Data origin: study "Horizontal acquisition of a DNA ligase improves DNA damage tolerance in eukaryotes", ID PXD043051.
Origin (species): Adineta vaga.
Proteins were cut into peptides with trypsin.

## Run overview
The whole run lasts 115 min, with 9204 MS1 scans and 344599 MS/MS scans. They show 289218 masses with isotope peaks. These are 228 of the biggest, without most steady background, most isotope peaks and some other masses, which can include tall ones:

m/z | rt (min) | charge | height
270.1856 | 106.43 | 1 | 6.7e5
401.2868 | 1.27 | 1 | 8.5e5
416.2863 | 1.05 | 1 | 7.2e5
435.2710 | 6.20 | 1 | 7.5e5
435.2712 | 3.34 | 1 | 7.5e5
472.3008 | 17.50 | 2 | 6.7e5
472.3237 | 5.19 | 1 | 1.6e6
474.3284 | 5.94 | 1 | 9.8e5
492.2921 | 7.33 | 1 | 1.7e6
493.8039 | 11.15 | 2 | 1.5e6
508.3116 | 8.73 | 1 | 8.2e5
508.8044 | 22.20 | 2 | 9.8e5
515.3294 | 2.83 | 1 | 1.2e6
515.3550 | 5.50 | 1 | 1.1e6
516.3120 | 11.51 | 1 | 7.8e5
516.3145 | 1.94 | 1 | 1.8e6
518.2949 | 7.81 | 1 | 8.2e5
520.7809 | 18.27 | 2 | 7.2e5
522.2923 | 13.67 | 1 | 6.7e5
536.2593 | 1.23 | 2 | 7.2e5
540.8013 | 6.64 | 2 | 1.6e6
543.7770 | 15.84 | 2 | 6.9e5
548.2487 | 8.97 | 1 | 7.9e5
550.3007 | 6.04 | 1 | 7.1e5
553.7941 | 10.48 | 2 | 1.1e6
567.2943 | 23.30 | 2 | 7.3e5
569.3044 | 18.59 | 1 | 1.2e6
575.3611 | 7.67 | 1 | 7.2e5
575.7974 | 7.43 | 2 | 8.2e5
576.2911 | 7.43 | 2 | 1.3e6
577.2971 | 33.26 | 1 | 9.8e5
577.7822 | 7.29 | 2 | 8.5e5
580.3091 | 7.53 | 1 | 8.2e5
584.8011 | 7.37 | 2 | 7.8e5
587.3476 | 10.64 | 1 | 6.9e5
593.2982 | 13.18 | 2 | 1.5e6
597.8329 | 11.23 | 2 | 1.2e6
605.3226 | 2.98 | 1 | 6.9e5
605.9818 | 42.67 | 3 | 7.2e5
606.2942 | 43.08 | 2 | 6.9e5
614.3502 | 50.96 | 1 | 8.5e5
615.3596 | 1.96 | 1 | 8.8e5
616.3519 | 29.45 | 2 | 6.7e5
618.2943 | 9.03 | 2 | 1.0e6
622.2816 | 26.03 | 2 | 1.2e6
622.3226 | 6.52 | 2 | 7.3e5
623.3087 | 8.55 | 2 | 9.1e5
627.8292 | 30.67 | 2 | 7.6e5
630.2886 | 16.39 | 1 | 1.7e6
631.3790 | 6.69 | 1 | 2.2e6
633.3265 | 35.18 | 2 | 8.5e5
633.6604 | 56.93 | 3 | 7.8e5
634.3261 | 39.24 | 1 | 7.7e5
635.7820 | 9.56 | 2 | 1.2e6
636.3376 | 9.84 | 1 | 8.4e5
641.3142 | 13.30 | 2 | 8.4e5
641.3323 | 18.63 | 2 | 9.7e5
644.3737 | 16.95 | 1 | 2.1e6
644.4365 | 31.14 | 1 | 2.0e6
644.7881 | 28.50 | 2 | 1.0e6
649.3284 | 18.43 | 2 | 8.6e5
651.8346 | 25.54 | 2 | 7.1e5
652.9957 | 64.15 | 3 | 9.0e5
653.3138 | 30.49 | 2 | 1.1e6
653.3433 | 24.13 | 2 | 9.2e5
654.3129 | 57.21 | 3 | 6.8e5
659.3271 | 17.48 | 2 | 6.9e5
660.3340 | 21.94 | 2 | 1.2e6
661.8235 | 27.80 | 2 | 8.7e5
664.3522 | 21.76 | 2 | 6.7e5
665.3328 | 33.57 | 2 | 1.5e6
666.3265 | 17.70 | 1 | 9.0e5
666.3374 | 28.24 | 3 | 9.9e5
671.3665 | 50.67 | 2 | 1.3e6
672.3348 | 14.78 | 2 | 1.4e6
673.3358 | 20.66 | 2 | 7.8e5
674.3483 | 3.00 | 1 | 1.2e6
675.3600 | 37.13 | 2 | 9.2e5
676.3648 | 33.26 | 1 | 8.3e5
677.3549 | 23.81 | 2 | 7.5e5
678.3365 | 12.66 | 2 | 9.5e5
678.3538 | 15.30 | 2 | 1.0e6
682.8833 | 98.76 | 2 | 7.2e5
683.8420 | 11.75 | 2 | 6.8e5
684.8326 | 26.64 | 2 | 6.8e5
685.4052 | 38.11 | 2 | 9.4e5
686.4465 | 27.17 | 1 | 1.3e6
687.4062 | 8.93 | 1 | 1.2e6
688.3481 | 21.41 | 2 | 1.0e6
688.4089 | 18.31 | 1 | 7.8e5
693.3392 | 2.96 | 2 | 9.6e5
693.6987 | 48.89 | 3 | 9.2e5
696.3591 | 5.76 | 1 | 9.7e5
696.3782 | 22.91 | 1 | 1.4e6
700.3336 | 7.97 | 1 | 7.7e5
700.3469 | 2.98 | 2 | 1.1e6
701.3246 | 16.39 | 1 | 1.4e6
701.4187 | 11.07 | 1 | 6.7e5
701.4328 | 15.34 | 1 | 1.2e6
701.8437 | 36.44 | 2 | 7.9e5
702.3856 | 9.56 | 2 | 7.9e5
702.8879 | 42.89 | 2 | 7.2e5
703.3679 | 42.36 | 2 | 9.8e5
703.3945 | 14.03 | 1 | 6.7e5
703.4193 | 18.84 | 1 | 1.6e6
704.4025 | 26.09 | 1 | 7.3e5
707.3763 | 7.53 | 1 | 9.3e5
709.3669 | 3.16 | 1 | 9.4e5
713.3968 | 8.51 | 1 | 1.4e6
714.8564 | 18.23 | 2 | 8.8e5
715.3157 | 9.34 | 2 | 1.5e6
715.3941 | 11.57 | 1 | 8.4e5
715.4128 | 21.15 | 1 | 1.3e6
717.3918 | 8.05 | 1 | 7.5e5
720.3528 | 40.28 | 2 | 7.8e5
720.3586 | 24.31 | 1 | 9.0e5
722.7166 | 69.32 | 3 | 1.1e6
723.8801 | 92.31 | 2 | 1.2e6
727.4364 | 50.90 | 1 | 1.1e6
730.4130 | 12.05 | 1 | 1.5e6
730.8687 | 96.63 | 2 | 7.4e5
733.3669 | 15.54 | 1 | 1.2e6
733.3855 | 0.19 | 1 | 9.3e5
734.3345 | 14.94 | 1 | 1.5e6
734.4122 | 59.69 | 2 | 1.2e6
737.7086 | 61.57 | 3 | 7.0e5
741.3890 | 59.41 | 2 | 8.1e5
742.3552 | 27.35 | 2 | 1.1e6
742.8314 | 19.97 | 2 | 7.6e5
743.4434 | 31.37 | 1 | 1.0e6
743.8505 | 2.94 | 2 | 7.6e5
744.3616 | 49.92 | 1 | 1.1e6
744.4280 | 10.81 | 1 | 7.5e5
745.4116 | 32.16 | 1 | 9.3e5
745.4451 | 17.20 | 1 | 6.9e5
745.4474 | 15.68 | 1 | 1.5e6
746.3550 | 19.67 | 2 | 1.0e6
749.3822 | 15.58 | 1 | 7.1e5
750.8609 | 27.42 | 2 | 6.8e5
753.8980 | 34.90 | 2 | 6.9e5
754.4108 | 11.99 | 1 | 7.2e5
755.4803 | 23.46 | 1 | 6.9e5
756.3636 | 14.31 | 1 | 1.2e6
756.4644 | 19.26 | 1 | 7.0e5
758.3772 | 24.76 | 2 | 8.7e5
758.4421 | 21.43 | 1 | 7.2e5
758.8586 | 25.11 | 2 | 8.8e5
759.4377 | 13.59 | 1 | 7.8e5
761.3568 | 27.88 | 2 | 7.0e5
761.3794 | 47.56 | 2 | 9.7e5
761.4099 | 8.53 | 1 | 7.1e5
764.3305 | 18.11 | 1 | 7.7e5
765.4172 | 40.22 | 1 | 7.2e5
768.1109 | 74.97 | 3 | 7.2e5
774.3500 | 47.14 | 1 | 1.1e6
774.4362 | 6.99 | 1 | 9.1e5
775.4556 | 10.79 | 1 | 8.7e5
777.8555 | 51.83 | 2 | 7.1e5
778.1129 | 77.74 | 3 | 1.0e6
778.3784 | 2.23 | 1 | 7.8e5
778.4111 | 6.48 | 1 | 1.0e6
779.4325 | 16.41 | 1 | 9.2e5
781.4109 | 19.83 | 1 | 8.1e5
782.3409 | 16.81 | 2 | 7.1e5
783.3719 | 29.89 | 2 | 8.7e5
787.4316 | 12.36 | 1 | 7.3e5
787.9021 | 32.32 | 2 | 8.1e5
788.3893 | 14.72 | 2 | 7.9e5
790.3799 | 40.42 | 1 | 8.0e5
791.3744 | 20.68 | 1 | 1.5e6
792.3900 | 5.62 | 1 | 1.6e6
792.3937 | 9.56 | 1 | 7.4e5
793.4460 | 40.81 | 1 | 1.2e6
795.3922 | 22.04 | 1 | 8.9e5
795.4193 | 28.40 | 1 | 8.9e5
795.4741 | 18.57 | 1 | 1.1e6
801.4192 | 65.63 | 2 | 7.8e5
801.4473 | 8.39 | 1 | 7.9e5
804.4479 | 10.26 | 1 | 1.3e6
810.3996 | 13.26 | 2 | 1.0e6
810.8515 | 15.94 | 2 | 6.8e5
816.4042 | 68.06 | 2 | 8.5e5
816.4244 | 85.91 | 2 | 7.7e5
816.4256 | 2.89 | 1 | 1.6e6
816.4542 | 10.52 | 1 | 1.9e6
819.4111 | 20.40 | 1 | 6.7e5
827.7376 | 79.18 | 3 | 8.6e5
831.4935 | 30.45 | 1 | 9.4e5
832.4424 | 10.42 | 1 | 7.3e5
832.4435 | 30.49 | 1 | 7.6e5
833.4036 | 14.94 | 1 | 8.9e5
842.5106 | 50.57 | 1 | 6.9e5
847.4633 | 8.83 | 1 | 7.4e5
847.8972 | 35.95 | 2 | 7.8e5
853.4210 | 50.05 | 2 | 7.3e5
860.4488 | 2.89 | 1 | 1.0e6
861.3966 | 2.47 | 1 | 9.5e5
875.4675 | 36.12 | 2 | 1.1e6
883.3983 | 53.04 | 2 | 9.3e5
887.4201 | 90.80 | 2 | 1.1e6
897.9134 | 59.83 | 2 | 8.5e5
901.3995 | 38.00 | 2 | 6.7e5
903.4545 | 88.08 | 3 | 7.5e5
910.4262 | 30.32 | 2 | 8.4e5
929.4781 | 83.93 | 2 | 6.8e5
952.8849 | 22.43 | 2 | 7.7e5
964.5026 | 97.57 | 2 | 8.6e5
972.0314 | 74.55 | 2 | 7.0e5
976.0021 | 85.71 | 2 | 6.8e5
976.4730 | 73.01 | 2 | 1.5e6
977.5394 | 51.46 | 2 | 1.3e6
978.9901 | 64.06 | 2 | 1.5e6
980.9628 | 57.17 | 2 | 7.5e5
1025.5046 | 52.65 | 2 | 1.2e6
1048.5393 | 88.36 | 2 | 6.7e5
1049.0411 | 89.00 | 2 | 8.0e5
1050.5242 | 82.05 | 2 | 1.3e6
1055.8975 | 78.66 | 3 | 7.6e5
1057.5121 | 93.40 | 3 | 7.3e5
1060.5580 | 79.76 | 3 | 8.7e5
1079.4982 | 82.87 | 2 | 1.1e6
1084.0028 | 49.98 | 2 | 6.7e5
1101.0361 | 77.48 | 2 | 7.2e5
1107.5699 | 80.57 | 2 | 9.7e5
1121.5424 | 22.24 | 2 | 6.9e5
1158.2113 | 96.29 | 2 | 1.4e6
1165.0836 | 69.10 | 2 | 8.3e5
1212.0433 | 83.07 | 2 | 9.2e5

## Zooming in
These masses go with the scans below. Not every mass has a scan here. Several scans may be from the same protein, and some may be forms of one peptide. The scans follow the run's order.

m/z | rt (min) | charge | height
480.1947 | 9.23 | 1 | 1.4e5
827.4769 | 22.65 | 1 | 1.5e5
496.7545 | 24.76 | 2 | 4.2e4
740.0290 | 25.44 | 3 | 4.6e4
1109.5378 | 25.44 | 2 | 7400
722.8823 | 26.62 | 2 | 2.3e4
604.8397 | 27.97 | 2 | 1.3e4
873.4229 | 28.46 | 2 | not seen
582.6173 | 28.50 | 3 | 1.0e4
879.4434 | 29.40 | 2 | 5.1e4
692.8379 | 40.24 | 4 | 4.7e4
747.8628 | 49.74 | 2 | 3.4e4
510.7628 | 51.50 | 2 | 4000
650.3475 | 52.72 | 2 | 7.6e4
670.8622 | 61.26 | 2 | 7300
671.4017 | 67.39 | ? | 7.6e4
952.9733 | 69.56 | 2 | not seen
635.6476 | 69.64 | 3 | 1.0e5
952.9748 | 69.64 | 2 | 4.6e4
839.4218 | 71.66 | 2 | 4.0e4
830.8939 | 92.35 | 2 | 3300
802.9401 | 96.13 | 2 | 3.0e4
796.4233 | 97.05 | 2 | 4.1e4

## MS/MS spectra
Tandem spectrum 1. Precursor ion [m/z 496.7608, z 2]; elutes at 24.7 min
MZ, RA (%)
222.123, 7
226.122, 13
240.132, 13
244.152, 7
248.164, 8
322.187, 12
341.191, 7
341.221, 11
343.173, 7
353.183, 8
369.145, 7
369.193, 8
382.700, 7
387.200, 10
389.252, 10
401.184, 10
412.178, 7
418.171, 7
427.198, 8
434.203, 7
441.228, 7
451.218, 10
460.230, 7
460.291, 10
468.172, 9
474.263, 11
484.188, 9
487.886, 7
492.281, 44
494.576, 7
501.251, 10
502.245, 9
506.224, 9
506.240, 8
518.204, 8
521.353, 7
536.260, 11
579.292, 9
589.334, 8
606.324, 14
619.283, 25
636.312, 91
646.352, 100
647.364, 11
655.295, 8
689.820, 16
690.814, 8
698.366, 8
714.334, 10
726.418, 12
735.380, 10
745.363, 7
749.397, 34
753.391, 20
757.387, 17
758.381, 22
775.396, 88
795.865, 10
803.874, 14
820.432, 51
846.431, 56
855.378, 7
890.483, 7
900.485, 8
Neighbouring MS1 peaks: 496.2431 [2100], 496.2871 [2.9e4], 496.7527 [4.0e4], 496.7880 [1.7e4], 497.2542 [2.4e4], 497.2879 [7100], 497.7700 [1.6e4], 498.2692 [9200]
Labelled peaks:
y2 248.164
y4 492.281
y5 606.324
y6 753.391
b2 240.132
b3 387.200
b4 501.251
b6 745.363
b7 846.431
y4-H2O 474.263
y6-H2O 735.380
b2-H2O 222.123
b3-H2O 369.193
int(FNPF) 506.240
Interpretation: (pyro)-EKFNPFTK [0.40]; alternatively anything else [0.60]
Protein: Uncharacterized protein (BJG266_LOCUS34786, A0A814P316, Adineta steineri), if the peptide is right

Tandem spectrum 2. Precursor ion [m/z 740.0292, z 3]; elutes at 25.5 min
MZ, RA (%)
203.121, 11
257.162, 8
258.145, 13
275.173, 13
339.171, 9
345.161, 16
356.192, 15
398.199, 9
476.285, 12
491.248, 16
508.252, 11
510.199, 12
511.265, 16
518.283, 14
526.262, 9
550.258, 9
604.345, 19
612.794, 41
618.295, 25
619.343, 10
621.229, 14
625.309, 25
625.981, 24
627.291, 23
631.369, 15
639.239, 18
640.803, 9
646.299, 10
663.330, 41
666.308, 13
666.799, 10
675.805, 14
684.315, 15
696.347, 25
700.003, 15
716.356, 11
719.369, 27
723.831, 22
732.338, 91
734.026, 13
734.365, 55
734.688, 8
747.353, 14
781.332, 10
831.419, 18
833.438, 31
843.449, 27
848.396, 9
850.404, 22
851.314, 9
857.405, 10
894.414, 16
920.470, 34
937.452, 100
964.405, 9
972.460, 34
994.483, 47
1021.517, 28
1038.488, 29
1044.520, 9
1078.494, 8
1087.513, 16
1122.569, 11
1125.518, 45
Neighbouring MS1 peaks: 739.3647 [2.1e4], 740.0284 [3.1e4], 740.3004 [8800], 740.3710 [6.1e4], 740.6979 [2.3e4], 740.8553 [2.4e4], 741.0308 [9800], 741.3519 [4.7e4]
Labelled peaks:
y2 275.173
y4 491.248
y5 619.343
y6 734.365
y7 833.438
y13^2 719.369
y15^2 831.419
y17^2 937.452
y17^3 625.309
y18^2 994.483
y18^3 663.330
y19^3 696.347
b3 345.161
b7 781.332
b18^2 972.460
y2-H2O 257.162
y2-NH3 258.145
y6-H2O 716.356
b13-H2O^2 684.315
a2 203.121
precursor-H2O^3 734.026
Interpretation: MVNPDHSVTTTTTVDKTDQK [0.90]
Protein: Uncharacterized protein (BJG266_LOCUS34786, A0A814P316, Adineta steineri)

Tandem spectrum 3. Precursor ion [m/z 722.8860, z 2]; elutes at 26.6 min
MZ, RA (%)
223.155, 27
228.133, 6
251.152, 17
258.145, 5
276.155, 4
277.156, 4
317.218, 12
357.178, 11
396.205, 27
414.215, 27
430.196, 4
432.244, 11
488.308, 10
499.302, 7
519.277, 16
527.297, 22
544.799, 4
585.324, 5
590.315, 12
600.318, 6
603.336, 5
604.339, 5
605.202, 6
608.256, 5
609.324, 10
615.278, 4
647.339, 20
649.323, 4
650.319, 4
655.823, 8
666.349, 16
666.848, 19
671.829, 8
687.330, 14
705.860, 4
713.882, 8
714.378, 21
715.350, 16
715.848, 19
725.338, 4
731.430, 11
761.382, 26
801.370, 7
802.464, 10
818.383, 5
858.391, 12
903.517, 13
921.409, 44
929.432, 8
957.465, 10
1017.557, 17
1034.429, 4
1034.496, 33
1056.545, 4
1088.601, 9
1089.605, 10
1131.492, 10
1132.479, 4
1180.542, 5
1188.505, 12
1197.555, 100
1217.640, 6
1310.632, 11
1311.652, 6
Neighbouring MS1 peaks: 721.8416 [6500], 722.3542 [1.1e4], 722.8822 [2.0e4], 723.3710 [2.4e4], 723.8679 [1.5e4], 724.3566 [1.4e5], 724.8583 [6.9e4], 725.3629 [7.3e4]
Labelled peaks:
y2 276.155
y4 488.308
y5 603.336
y6 731.430
y7 802.464
y8 903.517
y9 1017.557
y10 1088.601
y10^2 544.799
y11 1217.640
y11^2 609.324
y12^2 666.349
b2 228.133
b3 357.178
b9 957.465
b10 1056.545
y2-H2O 258.145
y5-H2O 585.324
y11-H2O^2 600.318
precursor-H2O^2 713.882
precursor-NH3^2 714.378
y12^2 isotope 666.848
y10 isotope 1089.605
Interpretation: LNEANTAKDVLEK [0.99]
Protein: Uncharacterized protein (BJG266_LOCUS34786, A0A814P316, Adineta steineri)

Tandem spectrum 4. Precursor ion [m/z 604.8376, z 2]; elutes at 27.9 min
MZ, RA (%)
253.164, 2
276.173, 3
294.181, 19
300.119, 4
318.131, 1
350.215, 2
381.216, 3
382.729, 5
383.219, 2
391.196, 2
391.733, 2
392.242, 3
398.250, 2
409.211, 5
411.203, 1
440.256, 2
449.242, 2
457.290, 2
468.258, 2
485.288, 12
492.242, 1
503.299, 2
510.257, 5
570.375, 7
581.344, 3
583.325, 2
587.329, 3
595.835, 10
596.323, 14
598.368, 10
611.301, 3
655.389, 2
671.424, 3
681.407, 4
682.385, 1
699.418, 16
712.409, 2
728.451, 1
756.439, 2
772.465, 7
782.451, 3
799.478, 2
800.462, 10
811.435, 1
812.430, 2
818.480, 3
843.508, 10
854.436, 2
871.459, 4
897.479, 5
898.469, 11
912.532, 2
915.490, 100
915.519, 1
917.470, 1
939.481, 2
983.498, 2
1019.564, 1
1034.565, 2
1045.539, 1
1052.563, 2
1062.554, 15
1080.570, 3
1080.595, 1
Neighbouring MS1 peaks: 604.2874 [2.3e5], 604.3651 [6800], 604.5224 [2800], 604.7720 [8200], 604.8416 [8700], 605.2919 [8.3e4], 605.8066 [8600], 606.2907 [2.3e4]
Labelled peaks:
y2 294.181
y3 409.211
y4 510.257
y5 611.301
y8 939.481
y9 1052.563
b3 398.250
b4 485.288
b5 598.368
b6 699.418
b6^2 350.215
b7 800.462
b8 915.490
b9 1062.554
y2-H2O 276.173
y3-H2O 391.196
y4-H2O 492.242
y9-H2O 1034.565
b2-NH3 253.164
b4-NH3 468.258
b5-NH3 581.344
b6-H2O 681.407
b6-NH3 682.385
b7-H2O 782.451
b7-H2O^2 391.733
b8-H2O 897.479
b8-NH3 898.469
b8-H2O^2 449.242
b9-NH3 1045.539
a4 457.290
a5 570.375
a6 671.424
a7 772.465
precursor-H2O^2 595.835
precursor-NH3^2 596.323
int(TTD-H2O) 300.119
int(TTD) 318.131
Interpretation: RLQSLTTDFK [0.99]
Protein: Uncharacterized protein (BJG266_LOCUS34786, A0A814P316, Adineta steineri)

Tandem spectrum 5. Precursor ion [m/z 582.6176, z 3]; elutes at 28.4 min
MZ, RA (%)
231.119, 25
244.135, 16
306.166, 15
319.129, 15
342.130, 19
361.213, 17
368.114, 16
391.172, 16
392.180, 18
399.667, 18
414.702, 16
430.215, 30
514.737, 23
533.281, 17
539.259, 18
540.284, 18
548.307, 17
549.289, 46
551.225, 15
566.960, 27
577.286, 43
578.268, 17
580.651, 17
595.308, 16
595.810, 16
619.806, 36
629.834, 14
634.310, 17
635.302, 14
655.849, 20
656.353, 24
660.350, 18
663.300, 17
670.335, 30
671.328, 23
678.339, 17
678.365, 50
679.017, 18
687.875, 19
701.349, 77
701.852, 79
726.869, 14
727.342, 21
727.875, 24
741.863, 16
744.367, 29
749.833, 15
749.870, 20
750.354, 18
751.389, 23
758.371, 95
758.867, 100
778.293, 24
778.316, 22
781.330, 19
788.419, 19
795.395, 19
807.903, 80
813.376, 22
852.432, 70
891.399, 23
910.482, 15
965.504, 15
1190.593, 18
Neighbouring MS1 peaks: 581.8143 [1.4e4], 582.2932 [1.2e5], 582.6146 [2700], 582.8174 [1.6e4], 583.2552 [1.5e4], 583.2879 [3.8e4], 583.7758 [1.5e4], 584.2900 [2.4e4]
Against scan 2, this peptide measures about 472.23 Da lighter. Shared peaks include scan 2's b7. Shifted by that mass, divided by the ion's charge: scan 2's y7 to 361.213 (y3 here), y15^2 to 595.308 (y11^2 here), y17^2 to 701.349 (y13^2 here), y18^2 to 758.371 (y14^2 here).
Labelled peaks:
y3 361.213
y9 965.504
y11^2 595.308
y13^2 701.349
y14^2 758.371
y15^2 807.903
b2 231.119
b7 781.330
b7^2 391.172
y11^2 isotope 595.810
y13^2 isotope 701.852
y14^2 isotope 758.867
Interpretation: MVNPDHSVTTTTTVDK [0.90]
Protein: Uncharacterized protein (BJG266_LOCUS34786, A0A814P316, Adineta steineri)

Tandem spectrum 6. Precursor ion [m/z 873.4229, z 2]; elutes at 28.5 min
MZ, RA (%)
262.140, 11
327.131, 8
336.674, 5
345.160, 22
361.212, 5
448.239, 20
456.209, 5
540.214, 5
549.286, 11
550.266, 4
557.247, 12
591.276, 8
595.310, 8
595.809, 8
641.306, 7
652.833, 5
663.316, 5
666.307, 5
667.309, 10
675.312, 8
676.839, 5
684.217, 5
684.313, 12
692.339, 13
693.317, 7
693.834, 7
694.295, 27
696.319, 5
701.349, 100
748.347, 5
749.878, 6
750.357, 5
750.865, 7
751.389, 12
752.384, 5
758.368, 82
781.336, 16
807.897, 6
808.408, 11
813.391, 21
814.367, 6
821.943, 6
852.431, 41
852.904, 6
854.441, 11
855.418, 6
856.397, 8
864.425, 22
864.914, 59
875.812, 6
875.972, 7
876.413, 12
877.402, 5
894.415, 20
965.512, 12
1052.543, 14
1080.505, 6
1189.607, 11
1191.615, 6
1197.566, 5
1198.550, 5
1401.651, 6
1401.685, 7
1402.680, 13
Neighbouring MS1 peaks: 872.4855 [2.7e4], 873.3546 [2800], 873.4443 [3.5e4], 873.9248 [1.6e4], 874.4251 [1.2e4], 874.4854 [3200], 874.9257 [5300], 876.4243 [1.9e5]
The same neutral mass as scan 5, in a different charge state and at about the same time. The peaks in common include that scan's b7, y3, y9, y11^2, y13^2, y14^2 and y15^2.
Labelled peaks:
y2 262.140
y3 361.212
y9 965.512
y10 1052.543
y11 1189.607
y11^2 595.310
y12^2 652.833
y13 1401.685
y13^2 701.349
y14^2 758.368
y15^2 807.897
b3 345.160
b5 557.247
b6 694.295
b7 781.336
b13^2 693.317
y13-H2O^2 692.339
b5-NH3 540.214
b13-H2O^2 684.313
a6 666.307
precursor-H2O^2 864.425
precursor-NH3^2 864.914
int(NPD) 327.131
y11^2 isotope 595.809
y13 isotope 1402.680
Interpretation: MVNPDHSVTTTTTVDK [0.99]
Protein: Uncharacterized protein (BJG266_LOCUS34786, A0A814P316, Adineta steineri)

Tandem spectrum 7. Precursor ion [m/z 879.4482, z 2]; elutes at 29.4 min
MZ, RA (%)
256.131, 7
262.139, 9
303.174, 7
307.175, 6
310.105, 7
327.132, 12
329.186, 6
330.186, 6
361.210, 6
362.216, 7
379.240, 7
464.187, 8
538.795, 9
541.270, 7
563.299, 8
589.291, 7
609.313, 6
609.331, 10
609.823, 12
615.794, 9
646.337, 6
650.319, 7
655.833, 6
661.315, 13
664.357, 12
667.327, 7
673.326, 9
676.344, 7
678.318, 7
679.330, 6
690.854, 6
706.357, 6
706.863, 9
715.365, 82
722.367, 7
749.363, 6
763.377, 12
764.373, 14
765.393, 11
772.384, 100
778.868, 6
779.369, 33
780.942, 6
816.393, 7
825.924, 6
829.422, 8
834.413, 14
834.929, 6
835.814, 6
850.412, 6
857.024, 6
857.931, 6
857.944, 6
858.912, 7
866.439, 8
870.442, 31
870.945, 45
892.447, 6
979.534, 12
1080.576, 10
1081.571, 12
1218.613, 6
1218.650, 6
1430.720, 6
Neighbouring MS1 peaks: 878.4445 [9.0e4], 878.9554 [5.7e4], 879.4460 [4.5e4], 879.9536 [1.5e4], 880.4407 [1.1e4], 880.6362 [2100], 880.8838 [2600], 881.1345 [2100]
Labelled peaks:
y2 262.139
y9 979.534
y10 1080.576
y11^2 609.331
y13^2 715.365
y14^2 772.384
b3 329.186
b5 541.270
b6 678.318
b7 779.369
y13-H2O^2 706.357
y13-NH3^2 706.863
y14-H2O^2 763.377
precursor-H2O^2 870.442
precursor-NH3^2 870.945
int(NPD) 327.132
int(NPDH) 464.187
y10 isotope 1081.571
Interpretation: TLNPDHTVTTTTTIDK [0.60]; alternatively anything else [0.40]
Protein: a variant or close relative of Uncharacterized protein (BJG266_LOCUS34786, A0A814P316, Adineta steineri), if the peptide is right

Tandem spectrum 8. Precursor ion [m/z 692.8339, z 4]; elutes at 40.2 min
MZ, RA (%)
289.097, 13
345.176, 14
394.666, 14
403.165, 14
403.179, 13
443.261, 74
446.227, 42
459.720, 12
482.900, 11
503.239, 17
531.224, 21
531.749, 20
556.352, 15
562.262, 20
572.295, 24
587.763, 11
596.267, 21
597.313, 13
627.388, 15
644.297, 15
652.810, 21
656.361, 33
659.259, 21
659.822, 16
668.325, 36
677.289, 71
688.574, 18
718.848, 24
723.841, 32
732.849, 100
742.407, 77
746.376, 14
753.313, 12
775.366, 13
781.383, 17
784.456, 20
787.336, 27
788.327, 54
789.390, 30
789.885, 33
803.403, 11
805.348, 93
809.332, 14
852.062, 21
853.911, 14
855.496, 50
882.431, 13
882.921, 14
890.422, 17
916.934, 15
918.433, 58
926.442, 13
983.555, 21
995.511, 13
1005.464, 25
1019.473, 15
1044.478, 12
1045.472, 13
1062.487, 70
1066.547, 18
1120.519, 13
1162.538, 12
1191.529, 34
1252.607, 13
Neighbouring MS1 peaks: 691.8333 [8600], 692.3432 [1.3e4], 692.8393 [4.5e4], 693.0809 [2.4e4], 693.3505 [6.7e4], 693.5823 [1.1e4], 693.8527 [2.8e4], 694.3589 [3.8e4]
Labelled peaks:
y4 562.262
y5 677.289
y6 805.348
y6^2 403.179
y7 918.433
y7^2 459.720
y8 1005.464
y8^2 503.239
b3 345.176
b4 446.227
b6 656.361
b7 784.456
b12^2 668.325
b16^2 882.431
y6-H2O 787.336
y6-NH3 788.327
y6-NH3^2 394.666
precursor-NH3^4 688.574
int(PIKYED) 746.376
Interpretation: SKETPIKYEDGSVLESSLQDDHYK [0.90]
Protein: Uncharacterized protein (BJG266_LOCUS34786, A0A814P316, Adineta steineri)

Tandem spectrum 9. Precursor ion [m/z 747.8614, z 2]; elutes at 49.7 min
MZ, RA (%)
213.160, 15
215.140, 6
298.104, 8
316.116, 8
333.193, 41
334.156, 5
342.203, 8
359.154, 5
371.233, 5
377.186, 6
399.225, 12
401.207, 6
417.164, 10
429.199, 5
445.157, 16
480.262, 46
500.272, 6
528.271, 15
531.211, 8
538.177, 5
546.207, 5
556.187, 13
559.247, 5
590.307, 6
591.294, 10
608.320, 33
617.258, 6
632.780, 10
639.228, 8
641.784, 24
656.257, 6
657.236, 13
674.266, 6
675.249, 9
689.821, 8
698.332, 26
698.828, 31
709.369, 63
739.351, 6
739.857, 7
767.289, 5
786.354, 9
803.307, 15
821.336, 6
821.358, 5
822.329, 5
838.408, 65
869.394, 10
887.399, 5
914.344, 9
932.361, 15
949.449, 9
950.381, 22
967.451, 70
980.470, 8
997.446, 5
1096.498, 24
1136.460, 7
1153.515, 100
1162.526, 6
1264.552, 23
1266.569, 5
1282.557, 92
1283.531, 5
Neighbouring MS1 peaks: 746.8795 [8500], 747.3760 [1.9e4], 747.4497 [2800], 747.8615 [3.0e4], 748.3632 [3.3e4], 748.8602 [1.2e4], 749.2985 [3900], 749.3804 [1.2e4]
Labelled peaks:
y2 333.193
y3 480.262
y4 608.320
y5 709.369
y6 838.408
y7 967.451
y8 1096.498
y9 1153.515
y10 1282.557
y10^2 641.784
b2 213.160
b3 342.203
b4 399.225
b5 528.271
b7 786.354
b8 887.399
b10 1162.526
y4-H2O 590.307
y4-NH3 591.294
y7-H2O 949.449
y10-H2O 1264.552
y10-H2O^2 632.780
b8-H2O 869.394
b9-H2O 997.446
a5 500.272
precursor-NH3^2 739.351
int(EGE-H2O) 298.104
int(EGE) 316.116
int(FW) 334.156
int(ETQ) 359.154
int(EGEE) 445.157
precursor-NH3^2 isotope 739.857
Interpretation: IVEGEEETQFWK [0.50]; alternatively VIEGEEETQFWK [0.40]
Another sequence also explains some of the peaks.

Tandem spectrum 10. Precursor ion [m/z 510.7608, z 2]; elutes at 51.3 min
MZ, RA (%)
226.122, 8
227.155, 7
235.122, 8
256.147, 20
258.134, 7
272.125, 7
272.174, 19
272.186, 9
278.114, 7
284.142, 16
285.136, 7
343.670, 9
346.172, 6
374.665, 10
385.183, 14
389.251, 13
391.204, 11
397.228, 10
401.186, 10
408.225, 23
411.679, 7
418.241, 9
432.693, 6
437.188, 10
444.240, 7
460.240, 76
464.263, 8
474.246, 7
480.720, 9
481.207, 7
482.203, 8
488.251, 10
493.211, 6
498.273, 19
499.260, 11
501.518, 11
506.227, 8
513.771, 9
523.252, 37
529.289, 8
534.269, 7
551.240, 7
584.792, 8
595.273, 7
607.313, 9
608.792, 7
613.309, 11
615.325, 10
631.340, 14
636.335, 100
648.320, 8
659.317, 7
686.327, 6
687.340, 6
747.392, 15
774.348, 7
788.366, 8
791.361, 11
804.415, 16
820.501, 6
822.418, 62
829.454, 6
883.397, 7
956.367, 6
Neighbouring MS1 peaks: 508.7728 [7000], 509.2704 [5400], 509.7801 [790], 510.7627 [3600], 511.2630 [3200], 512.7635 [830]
Labelled peaks:
y3 408.225
y4 523.252
y5 636.335
y6 822.418
y7^2 460.240
b3 385.183
b4 498.273
b5 613.309
y3-NH3 391.204
y4-NH3 506.227
y6-H2O 804.415
int(PW-CO) 256.147
int(PW) 284.142
int(PWIDF) 659.317
Interpretation: TPWIDFNK [0.99]
Protein: Uncharacterized protein (BJG266_LOCUS34786, A0A814P316, Adineta steineri)

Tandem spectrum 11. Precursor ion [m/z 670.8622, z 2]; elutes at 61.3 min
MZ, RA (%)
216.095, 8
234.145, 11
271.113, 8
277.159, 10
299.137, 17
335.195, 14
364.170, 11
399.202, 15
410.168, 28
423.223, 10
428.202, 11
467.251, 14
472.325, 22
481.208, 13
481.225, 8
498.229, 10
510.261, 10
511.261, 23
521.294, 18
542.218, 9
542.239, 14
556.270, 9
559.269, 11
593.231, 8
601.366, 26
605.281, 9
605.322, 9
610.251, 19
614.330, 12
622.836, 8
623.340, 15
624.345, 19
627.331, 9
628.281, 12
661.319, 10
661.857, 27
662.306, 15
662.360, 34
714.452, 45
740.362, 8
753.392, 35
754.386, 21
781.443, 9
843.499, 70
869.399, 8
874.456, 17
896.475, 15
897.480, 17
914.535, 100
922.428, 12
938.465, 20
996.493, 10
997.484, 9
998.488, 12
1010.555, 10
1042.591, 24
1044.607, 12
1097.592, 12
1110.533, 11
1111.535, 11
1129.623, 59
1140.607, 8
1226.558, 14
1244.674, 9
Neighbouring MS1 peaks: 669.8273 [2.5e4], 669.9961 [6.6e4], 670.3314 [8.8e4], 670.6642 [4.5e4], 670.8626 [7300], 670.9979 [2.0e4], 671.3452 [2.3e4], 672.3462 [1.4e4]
Labelled peaks:
y4 472.325
y5 601.366
y6 714.452
y7 843.499
y8 914.535
y9 1042.591
y10 1129.623
b3 299.137
b5 498.229
b7 740.362
b8 869.399
b4-NH3 410.168
b5-NH3 481.208
b6-NH3 610.251
precursor-H2O^2 661.857
precursor-NH3^2 662.360
Interpretation: PNSQAELELALR [0.99]
Protein: Uncharacterized protein (BJG266_LOCUS34786, A0A814P316, Adineta steineri)

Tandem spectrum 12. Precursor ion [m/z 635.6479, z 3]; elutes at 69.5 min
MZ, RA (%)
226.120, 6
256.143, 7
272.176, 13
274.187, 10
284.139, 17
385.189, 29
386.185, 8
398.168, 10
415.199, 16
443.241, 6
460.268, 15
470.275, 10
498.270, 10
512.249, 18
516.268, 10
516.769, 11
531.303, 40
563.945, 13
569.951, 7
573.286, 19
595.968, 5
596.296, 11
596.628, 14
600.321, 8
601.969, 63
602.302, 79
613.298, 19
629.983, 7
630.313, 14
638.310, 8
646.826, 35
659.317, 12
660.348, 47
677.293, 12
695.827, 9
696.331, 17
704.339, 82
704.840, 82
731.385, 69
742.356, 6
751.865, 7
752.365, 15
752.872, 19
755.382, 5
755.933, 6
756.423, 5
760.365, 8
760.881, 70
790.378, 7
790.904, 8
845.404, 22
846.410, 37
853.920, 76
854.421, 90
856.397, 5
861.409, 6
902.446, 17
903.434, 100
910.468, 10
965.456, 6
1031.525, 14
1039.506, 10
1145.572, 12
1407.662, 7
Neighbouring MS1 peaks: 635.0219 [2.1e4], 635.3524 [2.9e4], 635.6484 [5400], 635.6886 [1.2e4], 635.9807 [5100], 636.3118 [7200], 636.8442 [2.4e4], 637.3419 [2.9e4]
Relative to scan 10, the neutral mass is about 884.41 Da heavier. The peaks in common include scan 10's b3, b4 and b5. Moved by the same mass, divided by the ion's charge: scan 10's y4 to 1407.662 (y12 here), y7^2 to 902.446 (y15^2 here).
Labelled peaks:
y2 274.187
y3 460.268
y4 531.303
y5 660.348
y6 731.385
y7 846.410
y8 903.434
y9 1031.525
y9^2 516.268
y10 1145.572
y10^2 573.286
y11^2 646.826
y12 1407.662
y12^2 704.339
y13^2 760.881
y14^2 853.920
y15^2 902.446
y15^3 601.969
b3 385.189
b4 498.270
b5 613.298
b6 760.365
y3-NH3 443.241
y7-NH3^2 415.199
y11-NH3^2 638.310
y12-NH3^2 695.827
y13-H2O^2 751.865
y13-NH3^2 752.365
y14-NH3^2 845.404
b6-H2O 742.356
b7-H2O 856.397
a4 470.275
int(PW-CO) 256.143
int(PW) 284.139
int(PWID) 512.249
int(PWIDF) 659.317
y9^2 isotope 516.769
y15^3 isotope 602.302
y12^2 isotope 704.840
y13-NH3^2 isotope 752.872
y14^2 isotope 854.421
Interpretation: TPWIDFNKGDAEAWVR [0.99]
Protein: Uncharacterized protein (BJG266_LOCUS34786, A0A814P316, Adineta steineri)

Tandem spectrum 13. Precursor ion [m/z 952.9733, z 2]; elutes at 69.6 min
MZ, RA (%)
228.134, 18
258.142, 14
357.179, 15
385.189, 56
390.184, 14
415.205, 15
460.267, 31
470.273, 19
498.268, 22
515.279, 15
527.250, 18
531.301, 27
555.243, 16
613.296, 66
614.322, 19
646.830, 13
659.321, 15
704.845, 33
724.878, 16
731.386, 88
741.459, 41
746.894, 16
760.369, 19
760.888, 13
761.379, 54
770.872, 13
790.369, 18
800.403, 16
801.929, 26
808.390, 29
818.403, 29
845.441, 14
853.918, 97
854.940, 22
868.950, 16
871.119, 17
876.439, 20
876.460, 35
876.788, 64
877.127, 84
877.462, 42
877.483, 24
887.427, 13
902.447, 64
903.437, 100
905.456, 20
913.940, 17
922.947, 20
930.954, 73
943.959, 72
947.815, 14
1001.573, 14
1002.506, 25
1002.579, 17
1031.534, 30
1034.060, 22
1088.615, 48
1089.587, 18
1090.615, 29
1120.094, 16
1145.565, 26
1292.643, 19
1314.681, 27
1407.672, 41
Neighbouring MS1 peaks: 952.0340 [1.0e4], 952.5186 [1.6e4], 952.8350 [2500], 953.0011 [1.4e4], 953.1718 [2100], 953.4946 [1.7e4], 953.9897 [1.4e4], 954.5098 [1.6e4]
Same neutral mass as scan 12, in a different charge state and at about the same time. Shared peaks include scan 12's y8, y9, y10, y11^2, y12, y13^2, y14^2 and y15^2.
Labelled peaks:
y3 460.267
y4 531.301
y6 731.386
y8 903.437
y9 1031.534
y10 1145.565
y11 1292.643
y11^2 646.830
y12 1407.672
y13^2 760.888
y14^2 853.918
y15^2 902.447
b3 385.189
b4 498.268
b5 613.296
b6 760.369
b8 1002.506
precursor-H2O^2 943.959
int(PWIDF) 659.321
Interpretation: TPWIDFNKGDAEAWVR [0.99]
Protein: Uncharacterized protein (BJG266_LOCUS34786, A0A814P316, Adineta steineri)

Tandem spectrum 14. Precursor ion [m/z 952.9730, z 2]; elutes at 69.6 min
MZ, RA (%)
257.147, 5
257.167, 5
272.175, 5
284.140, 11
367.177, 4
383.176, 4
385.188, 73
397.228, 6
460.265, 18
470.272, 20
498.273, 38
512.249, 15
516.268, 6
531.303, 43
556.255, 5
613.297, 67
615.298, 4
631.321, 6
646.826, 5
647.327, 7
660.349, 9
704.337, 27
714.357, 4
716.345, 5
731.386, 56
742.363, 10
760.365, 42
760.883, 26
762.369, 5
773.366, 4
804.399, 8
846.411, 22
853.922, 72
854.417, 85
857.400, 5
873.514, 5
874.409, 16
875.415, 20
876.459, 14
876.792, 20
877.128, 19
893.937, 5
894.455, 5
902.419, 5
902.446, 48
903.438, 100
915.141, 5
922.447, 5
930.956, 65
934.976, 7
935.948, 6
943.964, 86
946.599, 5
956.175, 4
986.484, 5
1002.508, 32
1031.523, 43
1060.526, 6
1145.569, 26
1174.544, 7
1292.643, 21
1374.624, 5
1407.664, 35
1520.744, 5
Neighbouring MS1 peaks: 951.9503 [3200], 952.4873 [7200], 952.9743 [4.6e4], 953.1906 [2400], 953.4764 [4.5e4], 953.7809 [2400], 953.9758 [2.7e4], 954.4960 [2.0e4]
Same precursor as scan 13 and at about the same time. The peaks in common include scan 13's y9, y10, y11, y11^2, y12, y13^2, y14^2 and y15^2.
Labelled peaks:
y3 460.265
y4 531.303
y5 660.349
y6 731.386
y7 846.411
y8 903.438
y9 1031.523
y9^2 516.268
y10 1145.569
y11 1292.643
y11^2 646.826
y12 1407.664
y12^2 704.337
y13 1520.744
y13^2 760.883
y14^2 853.922
y15^2 902.446
b3 385.188
b4 498.273
b5 613.297
b6 760.365
b7 874.409
b8 1002.508
b10 1174.544
b12 1374.624
y6-NH3 714.357
y15-NH3^2 893.937
b3-H2O 367.177
b6-H2O 742.363
b7-NH3 857.400
precursor-H2O^2 943.964
int(PW) 284.140
int(PWID) 512.249
int(PWIDFN) 773.366
y11^2 isotope 647.327
y14^2 isotope 854.417
Interpretation: TPWIDFNKGDAEAWVR [0.99]
Protein: Uncharacterized protein (BJG266_LOCUS34786, A0A814P316, Adineta steineri)

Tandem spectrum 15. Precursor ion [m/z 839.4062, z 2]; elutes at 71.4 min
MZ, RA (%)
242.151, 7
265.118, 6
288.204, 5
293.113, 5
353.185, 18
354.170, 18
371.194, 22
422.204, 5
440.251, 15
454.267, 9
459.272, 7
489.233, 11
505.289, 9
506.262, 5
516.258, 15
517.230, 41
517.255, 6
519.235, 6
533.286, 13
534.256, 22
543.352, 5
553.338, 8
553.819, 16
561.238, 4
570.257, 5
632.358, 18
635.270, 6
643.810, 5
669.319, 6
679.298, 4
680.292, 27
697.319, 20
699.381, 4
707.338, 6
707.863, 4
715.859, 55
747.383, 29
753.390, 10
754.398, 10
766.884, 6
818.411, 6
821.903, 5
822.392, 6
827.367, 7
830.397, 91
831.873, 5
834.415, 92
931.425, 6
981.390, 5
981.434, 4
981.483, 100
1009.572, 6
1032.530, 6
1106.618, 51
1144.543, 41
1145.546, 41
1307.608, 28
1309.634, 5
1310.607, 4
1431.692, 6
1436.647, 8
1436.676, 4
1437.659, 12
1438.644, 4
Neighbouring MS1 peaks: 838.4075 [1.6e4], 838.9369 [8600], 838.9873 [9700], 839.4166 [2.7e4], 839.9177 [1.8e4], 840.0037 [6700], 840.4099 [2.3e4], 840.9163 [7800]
Labelled peaks:
y2 288.204
y4 533.286
y5 632.358
y6 747.383
y7 834.415
y8 981.483
y9 1144.543
y10 1307.608
y11 1436.647
b2 242.151
b3 371.194
b4 534.256
b5 697.319
b7 931.425
y4-NH3 516.258
b3-H2O 353.185
b3-NH3 354.170
b4-NH3 517.230
b5-NH3 680.292
b6-NH3 827.367
a4 506.262
precursor-H2O^2 830.397
int(EY-CO) 265.118
int(EY) 293.113
int(YYFS) 561.238
y9 isotope 1145.546
y11 isotope 1437.659
Interpretation: QIEYYFSDVNMLR [0.99]
Protein: a variant or close relative of Uncharacterized protein (BJG266_LOCUS34786, A0A814P316, Adineta steineri)

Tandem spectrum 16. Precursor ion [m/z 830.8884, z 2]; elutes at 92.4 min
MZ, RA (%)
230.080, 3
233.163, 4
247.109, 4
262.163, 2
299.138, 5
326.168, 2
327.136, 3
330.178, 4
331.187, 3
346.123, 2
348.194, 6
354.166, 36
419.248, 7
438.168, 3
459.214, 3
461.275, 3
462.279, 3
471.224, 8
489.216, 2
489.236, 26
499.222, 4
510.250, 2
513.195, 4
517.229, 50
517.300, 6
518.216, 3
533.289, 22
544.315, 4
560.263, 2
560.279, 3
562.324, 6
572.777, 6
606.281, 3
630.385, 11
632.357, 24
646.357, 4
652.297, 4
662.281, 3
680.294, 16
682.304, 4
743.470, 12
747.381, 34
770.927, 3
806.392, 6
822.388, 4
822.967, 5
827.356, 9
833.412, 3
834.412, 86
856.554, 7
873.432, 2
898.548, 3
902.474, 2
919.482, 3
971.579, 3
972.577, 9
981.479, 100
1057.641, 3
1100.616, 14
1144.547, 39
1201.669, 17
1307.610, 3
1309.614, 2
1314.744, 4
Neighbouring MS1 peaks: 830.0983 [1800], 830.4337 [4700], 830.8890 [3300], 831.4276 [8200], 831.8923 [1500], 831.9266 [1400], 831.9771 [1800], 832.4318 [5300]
Relative to scan 15, the neutral mass is about 17.04 Da lighter. Shared peaks include scan 15's y4, y5, y6, y7, y8, y9 and y10. Shifted by that mass: that scan's b3 to 354.166, b4 to 517.229, b5 to 680.294.
Labelled peaks:
y3 419.248
y4 533.289
y5 632.357
y6 747.381
y7 834.412
y8 981.479
y9 1144.547
y9^2 572.777
y10 1307.610
b3 354.166
b4 517.229
b5 680.294
b6 827.356
b4-H2O 499.222
b5-H2O 662.281
a3 326.168
a4 489.236
a5 652.297
int(YY-CO) 299.138
int(YY) 327.136
int(YFSD) 513.195
Interpretation: (pyro)-QIEYYFSDVNMLR [0.99]
Protein: a variant or close relative of Uncharacterized protein (BJG266_LOCUS34786, A0A814P316, Adineta steineri)

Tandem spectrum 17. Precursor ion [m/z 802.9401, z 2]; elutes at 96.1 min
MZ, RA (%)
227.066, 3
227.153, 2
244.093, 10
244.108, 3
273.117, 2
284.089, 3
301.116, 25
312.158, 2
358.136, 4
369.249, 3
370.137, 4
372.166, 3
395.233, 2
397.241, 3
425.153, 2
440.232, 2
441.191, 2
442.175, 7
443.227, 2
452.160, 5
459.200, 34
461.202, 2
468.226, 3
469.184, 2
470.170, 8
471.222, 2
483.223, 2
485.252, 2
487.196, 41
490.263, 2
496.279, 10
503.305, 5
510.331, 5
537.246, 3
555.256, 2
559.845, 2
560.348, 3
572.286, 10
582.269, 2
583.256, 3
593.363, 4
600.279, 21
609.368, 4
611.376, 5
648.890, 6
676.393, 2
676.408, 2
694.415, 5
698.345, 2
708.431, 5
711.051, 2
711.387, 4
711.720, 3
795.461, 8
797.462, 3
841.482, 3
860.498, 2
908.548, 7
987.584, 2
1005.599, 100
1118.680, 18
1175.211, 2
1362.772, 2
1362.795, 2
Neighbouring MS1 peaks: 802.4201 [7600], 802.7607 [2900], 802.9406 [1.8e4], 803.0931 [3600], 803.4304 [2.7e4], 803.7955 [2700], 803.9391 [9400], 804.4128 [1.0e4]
Labelled peaks:
y3 395.233
y4 496.279
y5 609.368
y6 708.431
y7 795.461
y8 908.548
y9 1005.599
y9^2 503.305
y10 1118.680
y10^2 559.845
b2 244.093
b3 301.116
b4 487.196
b5 600.279
y9-H2O 987.584
b2-NH3 227.066
b3-NH3 284.089
b4-H2O 469.184
b4-NH3 470.170
b5-H2O 582.269
b5-NH3 583.256
a3 273.117
a4 459.200
a5 572.286
int(GW) 244.108
int(QGW) 372.166
int(QGWI) 485.252
int(PLSVL) 510.331
int(PLSVLT) 611.376
y10^2 isotope 560.348
Interpretation: DQGWIPLSVLTTFK [0.99]
Protein: Uncharacterized protein (BJG266_LOCUS34786, A0A814P316, Adineta steineri)

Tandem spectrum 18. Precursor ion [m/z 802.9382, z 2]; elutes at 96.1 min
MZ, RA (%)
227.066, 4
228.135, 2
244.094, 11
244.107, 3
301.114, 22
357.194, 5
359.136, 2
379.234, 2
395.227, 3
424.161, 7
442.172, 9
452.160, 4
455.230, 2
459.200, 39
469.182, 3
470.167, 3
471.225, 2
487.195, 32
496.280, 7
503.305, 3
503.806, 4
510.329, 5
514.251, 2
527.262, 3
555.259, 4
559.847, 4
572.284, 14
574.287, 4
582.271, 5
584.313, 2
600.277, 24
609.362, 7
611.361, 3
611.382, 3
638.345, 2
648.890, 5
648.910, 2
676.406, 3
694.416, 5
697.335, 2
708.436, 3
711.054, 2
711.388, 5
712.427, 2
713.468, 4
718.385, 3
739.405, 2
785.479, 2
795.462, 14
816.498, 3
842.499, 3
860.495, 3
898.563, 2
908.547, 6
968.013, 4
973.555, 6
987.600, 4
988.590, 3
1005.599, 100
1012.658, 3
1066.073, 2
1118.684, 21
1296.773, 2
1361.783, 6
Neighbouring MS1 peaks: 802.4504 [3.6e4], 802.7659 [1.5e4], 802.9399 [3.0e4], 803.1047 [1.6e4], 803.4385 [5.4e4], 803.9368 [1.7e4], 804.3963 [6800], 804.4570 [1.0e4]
Same precursor as scan 17 and at about the same time. Recurring here: that scan's y5, y6, y7, y8, y9, y9^2, y10 and y10^2.
Labelled peaks:
y3 395.227
y4 496.280
y5 609.362
y6 708.436
y7 795.462
y8 908.547
y9 1005.599
y9^2 503.305
y10 1118.684
y10^2 559.847
y12 1361.783
b2 244.094
b3 301.114
b4 487.195
b5 600.277
b6 697.335
y9-H2O 987.600
b2-NH3 227.066
b4-H2O 469.182
b4-NH3 470.167
b5-H2O 582.271
a4 459.200
a5 572.284
int(GW) 244.107
int(GWI) 357.194
int(PLSVL) 510.329
int(PLSVLT) 611.382
Interpretation: DQGWIPLSVLTTFK [0.99]
Protein: Uncharacterized protein (BJG266_LOCUS34786, A0A814P316, Adineta steineri)

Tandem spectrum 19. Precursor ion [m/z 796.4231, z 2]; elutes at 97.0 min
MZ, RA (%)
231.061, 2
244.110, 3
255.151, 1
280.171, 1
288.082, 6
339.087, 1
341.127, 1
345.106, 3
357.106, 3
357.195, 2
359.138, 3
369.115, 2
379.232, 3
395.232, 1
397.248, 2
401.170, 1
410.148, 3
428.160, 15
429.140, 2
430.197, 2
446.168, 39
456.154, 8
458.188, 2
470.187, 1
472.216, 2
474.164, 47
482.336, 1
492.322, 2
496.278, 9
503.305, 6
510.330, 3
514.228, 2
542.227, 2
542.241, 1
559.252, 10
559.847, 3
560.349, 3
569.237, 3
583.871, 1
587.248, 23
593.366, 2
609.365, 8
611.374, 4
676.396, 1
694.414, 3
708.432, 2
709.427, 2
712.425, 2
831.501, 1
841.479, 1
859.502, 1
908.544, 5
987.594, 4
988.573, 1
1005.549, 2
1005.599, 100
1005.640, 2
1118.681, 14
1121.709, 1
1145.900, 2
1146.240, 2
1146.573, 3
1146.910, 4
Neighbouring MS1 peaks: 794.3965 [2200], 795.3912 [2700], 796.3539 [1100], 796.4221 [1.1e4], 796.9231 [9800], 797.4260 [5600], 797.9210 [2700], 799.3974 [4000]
Labelled peaks:
y3 395.232
y4 496.278
y5 609.365
y6 708.432
y8 908.544
y9 1005.599
y9^2 503.305
y10 1118.681
y10^2 559.847
b2 231.061
b3 288.082
b4 474.164
b5 587.248
y9-H2O 987.594
y9-NH3 988.573
b4-H2O 456.154
b5-H2O 569.237
a4 446.168
a5 559.252
int(GW) 244.110
int(GWI) 357.195
int(DGW) 359.138
int(PLSV) 397.248
int(PLSVL) 510.330
int(PLSVLT) 611.374
y10^2 isotope 560.349
Interpretation: DDGWIPLSVLTTFK [0.99]
Protein: a variant or close relative of Uncharacterized protein (BJG266_LOCUS34786, A0A814P316, Adineta steineri)

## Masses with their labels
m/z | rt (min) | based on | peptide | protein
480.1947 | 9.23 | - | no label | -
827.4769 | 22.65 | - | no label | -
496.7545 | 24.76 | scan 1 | (pyro)-EKFNPFTK (only a guess) | Uncharacterized protein (A0A814P316), if the peptide is right
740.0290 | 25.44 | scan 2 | MVNPDHSVTTTTTVDKTDQK | Uncharacterized protein (A0A814P316)
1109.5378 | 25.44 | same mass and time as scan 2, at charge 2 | MVNPDHSVTTTTTVDKTDQK | Uncharacterized protein (A0A814P316)
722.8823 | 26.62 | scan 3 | LNEANTAKDVLEK | Uncharacterized protein (A0A814P316)
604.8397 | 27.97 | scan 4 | RLQSLTTDFK | Uncharacterized protein (A0A814P316)
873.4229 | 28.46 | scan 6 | MVNPDHSVTTTTTVDK | Uncharacterized protein (A0A814P316)
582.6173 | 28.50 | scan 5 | MVNPDHSVTTTTTVDK | Uncharacterized protein (A0A814P316)
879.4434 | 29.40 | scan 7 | TLNPDHTVTTTTTIDK (uncertain) | a variant or close relative of Uncharacterized protein (A0A814P316), if the peptide is right
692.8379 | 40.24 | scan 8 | SKETPIKYEDGSVLESSLQDDHYK | Uncharacterized protein (A0A814P316)
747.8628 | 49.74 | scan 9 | IVEGEEETQFWK (only a guess) | -
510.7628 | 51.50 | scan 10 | TPWIDFNK | Uncharacterized protein (A0A814P316)
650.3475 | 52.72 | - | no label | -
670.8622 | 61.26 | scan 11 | PNSQAELELALR | Uncharacterized protein (A0A814P316)
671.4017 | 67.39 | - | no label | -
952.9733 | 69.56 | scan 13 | TPWIDFNKGDAEAWVR | Uncharacterized protein (A0A814P316)
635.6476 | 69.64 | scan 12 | TPWIDFNKGDAEAWVR | Uncharacterized protein (A0A814P316)
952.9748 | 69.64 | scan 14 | TPWIDFNKGDAEAWVR | Uncharacterized protein (A0A814P316)
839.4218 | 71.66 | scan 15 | QIEYYFSDVNMLR | a variant or close relative of Uncharacterized protein (A0A814P316)
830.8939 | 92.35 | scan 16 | (pyro)-QIEYYFSDVNMLR | a variant or close relative of Uncharacterized protein (A0A814P316)
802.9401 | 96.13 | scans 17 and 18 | DQGWIPLSVLTTFK | Uncharacterized protein (A0A814P316)
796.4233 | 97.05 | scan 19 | DDGWIPLSVLTTFK | a variant or close relative of Uncharacterized protein (A0A814P316)

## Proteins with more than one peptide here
- Scans 2, 3, 4, 5, 6, 8, 10, 11, 12, 13, 14, 15, 16, 17, 18 and 19: 11 peptides of Uncharacterized protein (BJG266_LOCUS34786, A0A814P316, Adineta steineri) or of its close relatives. Scans 1 and 7 may belong here too.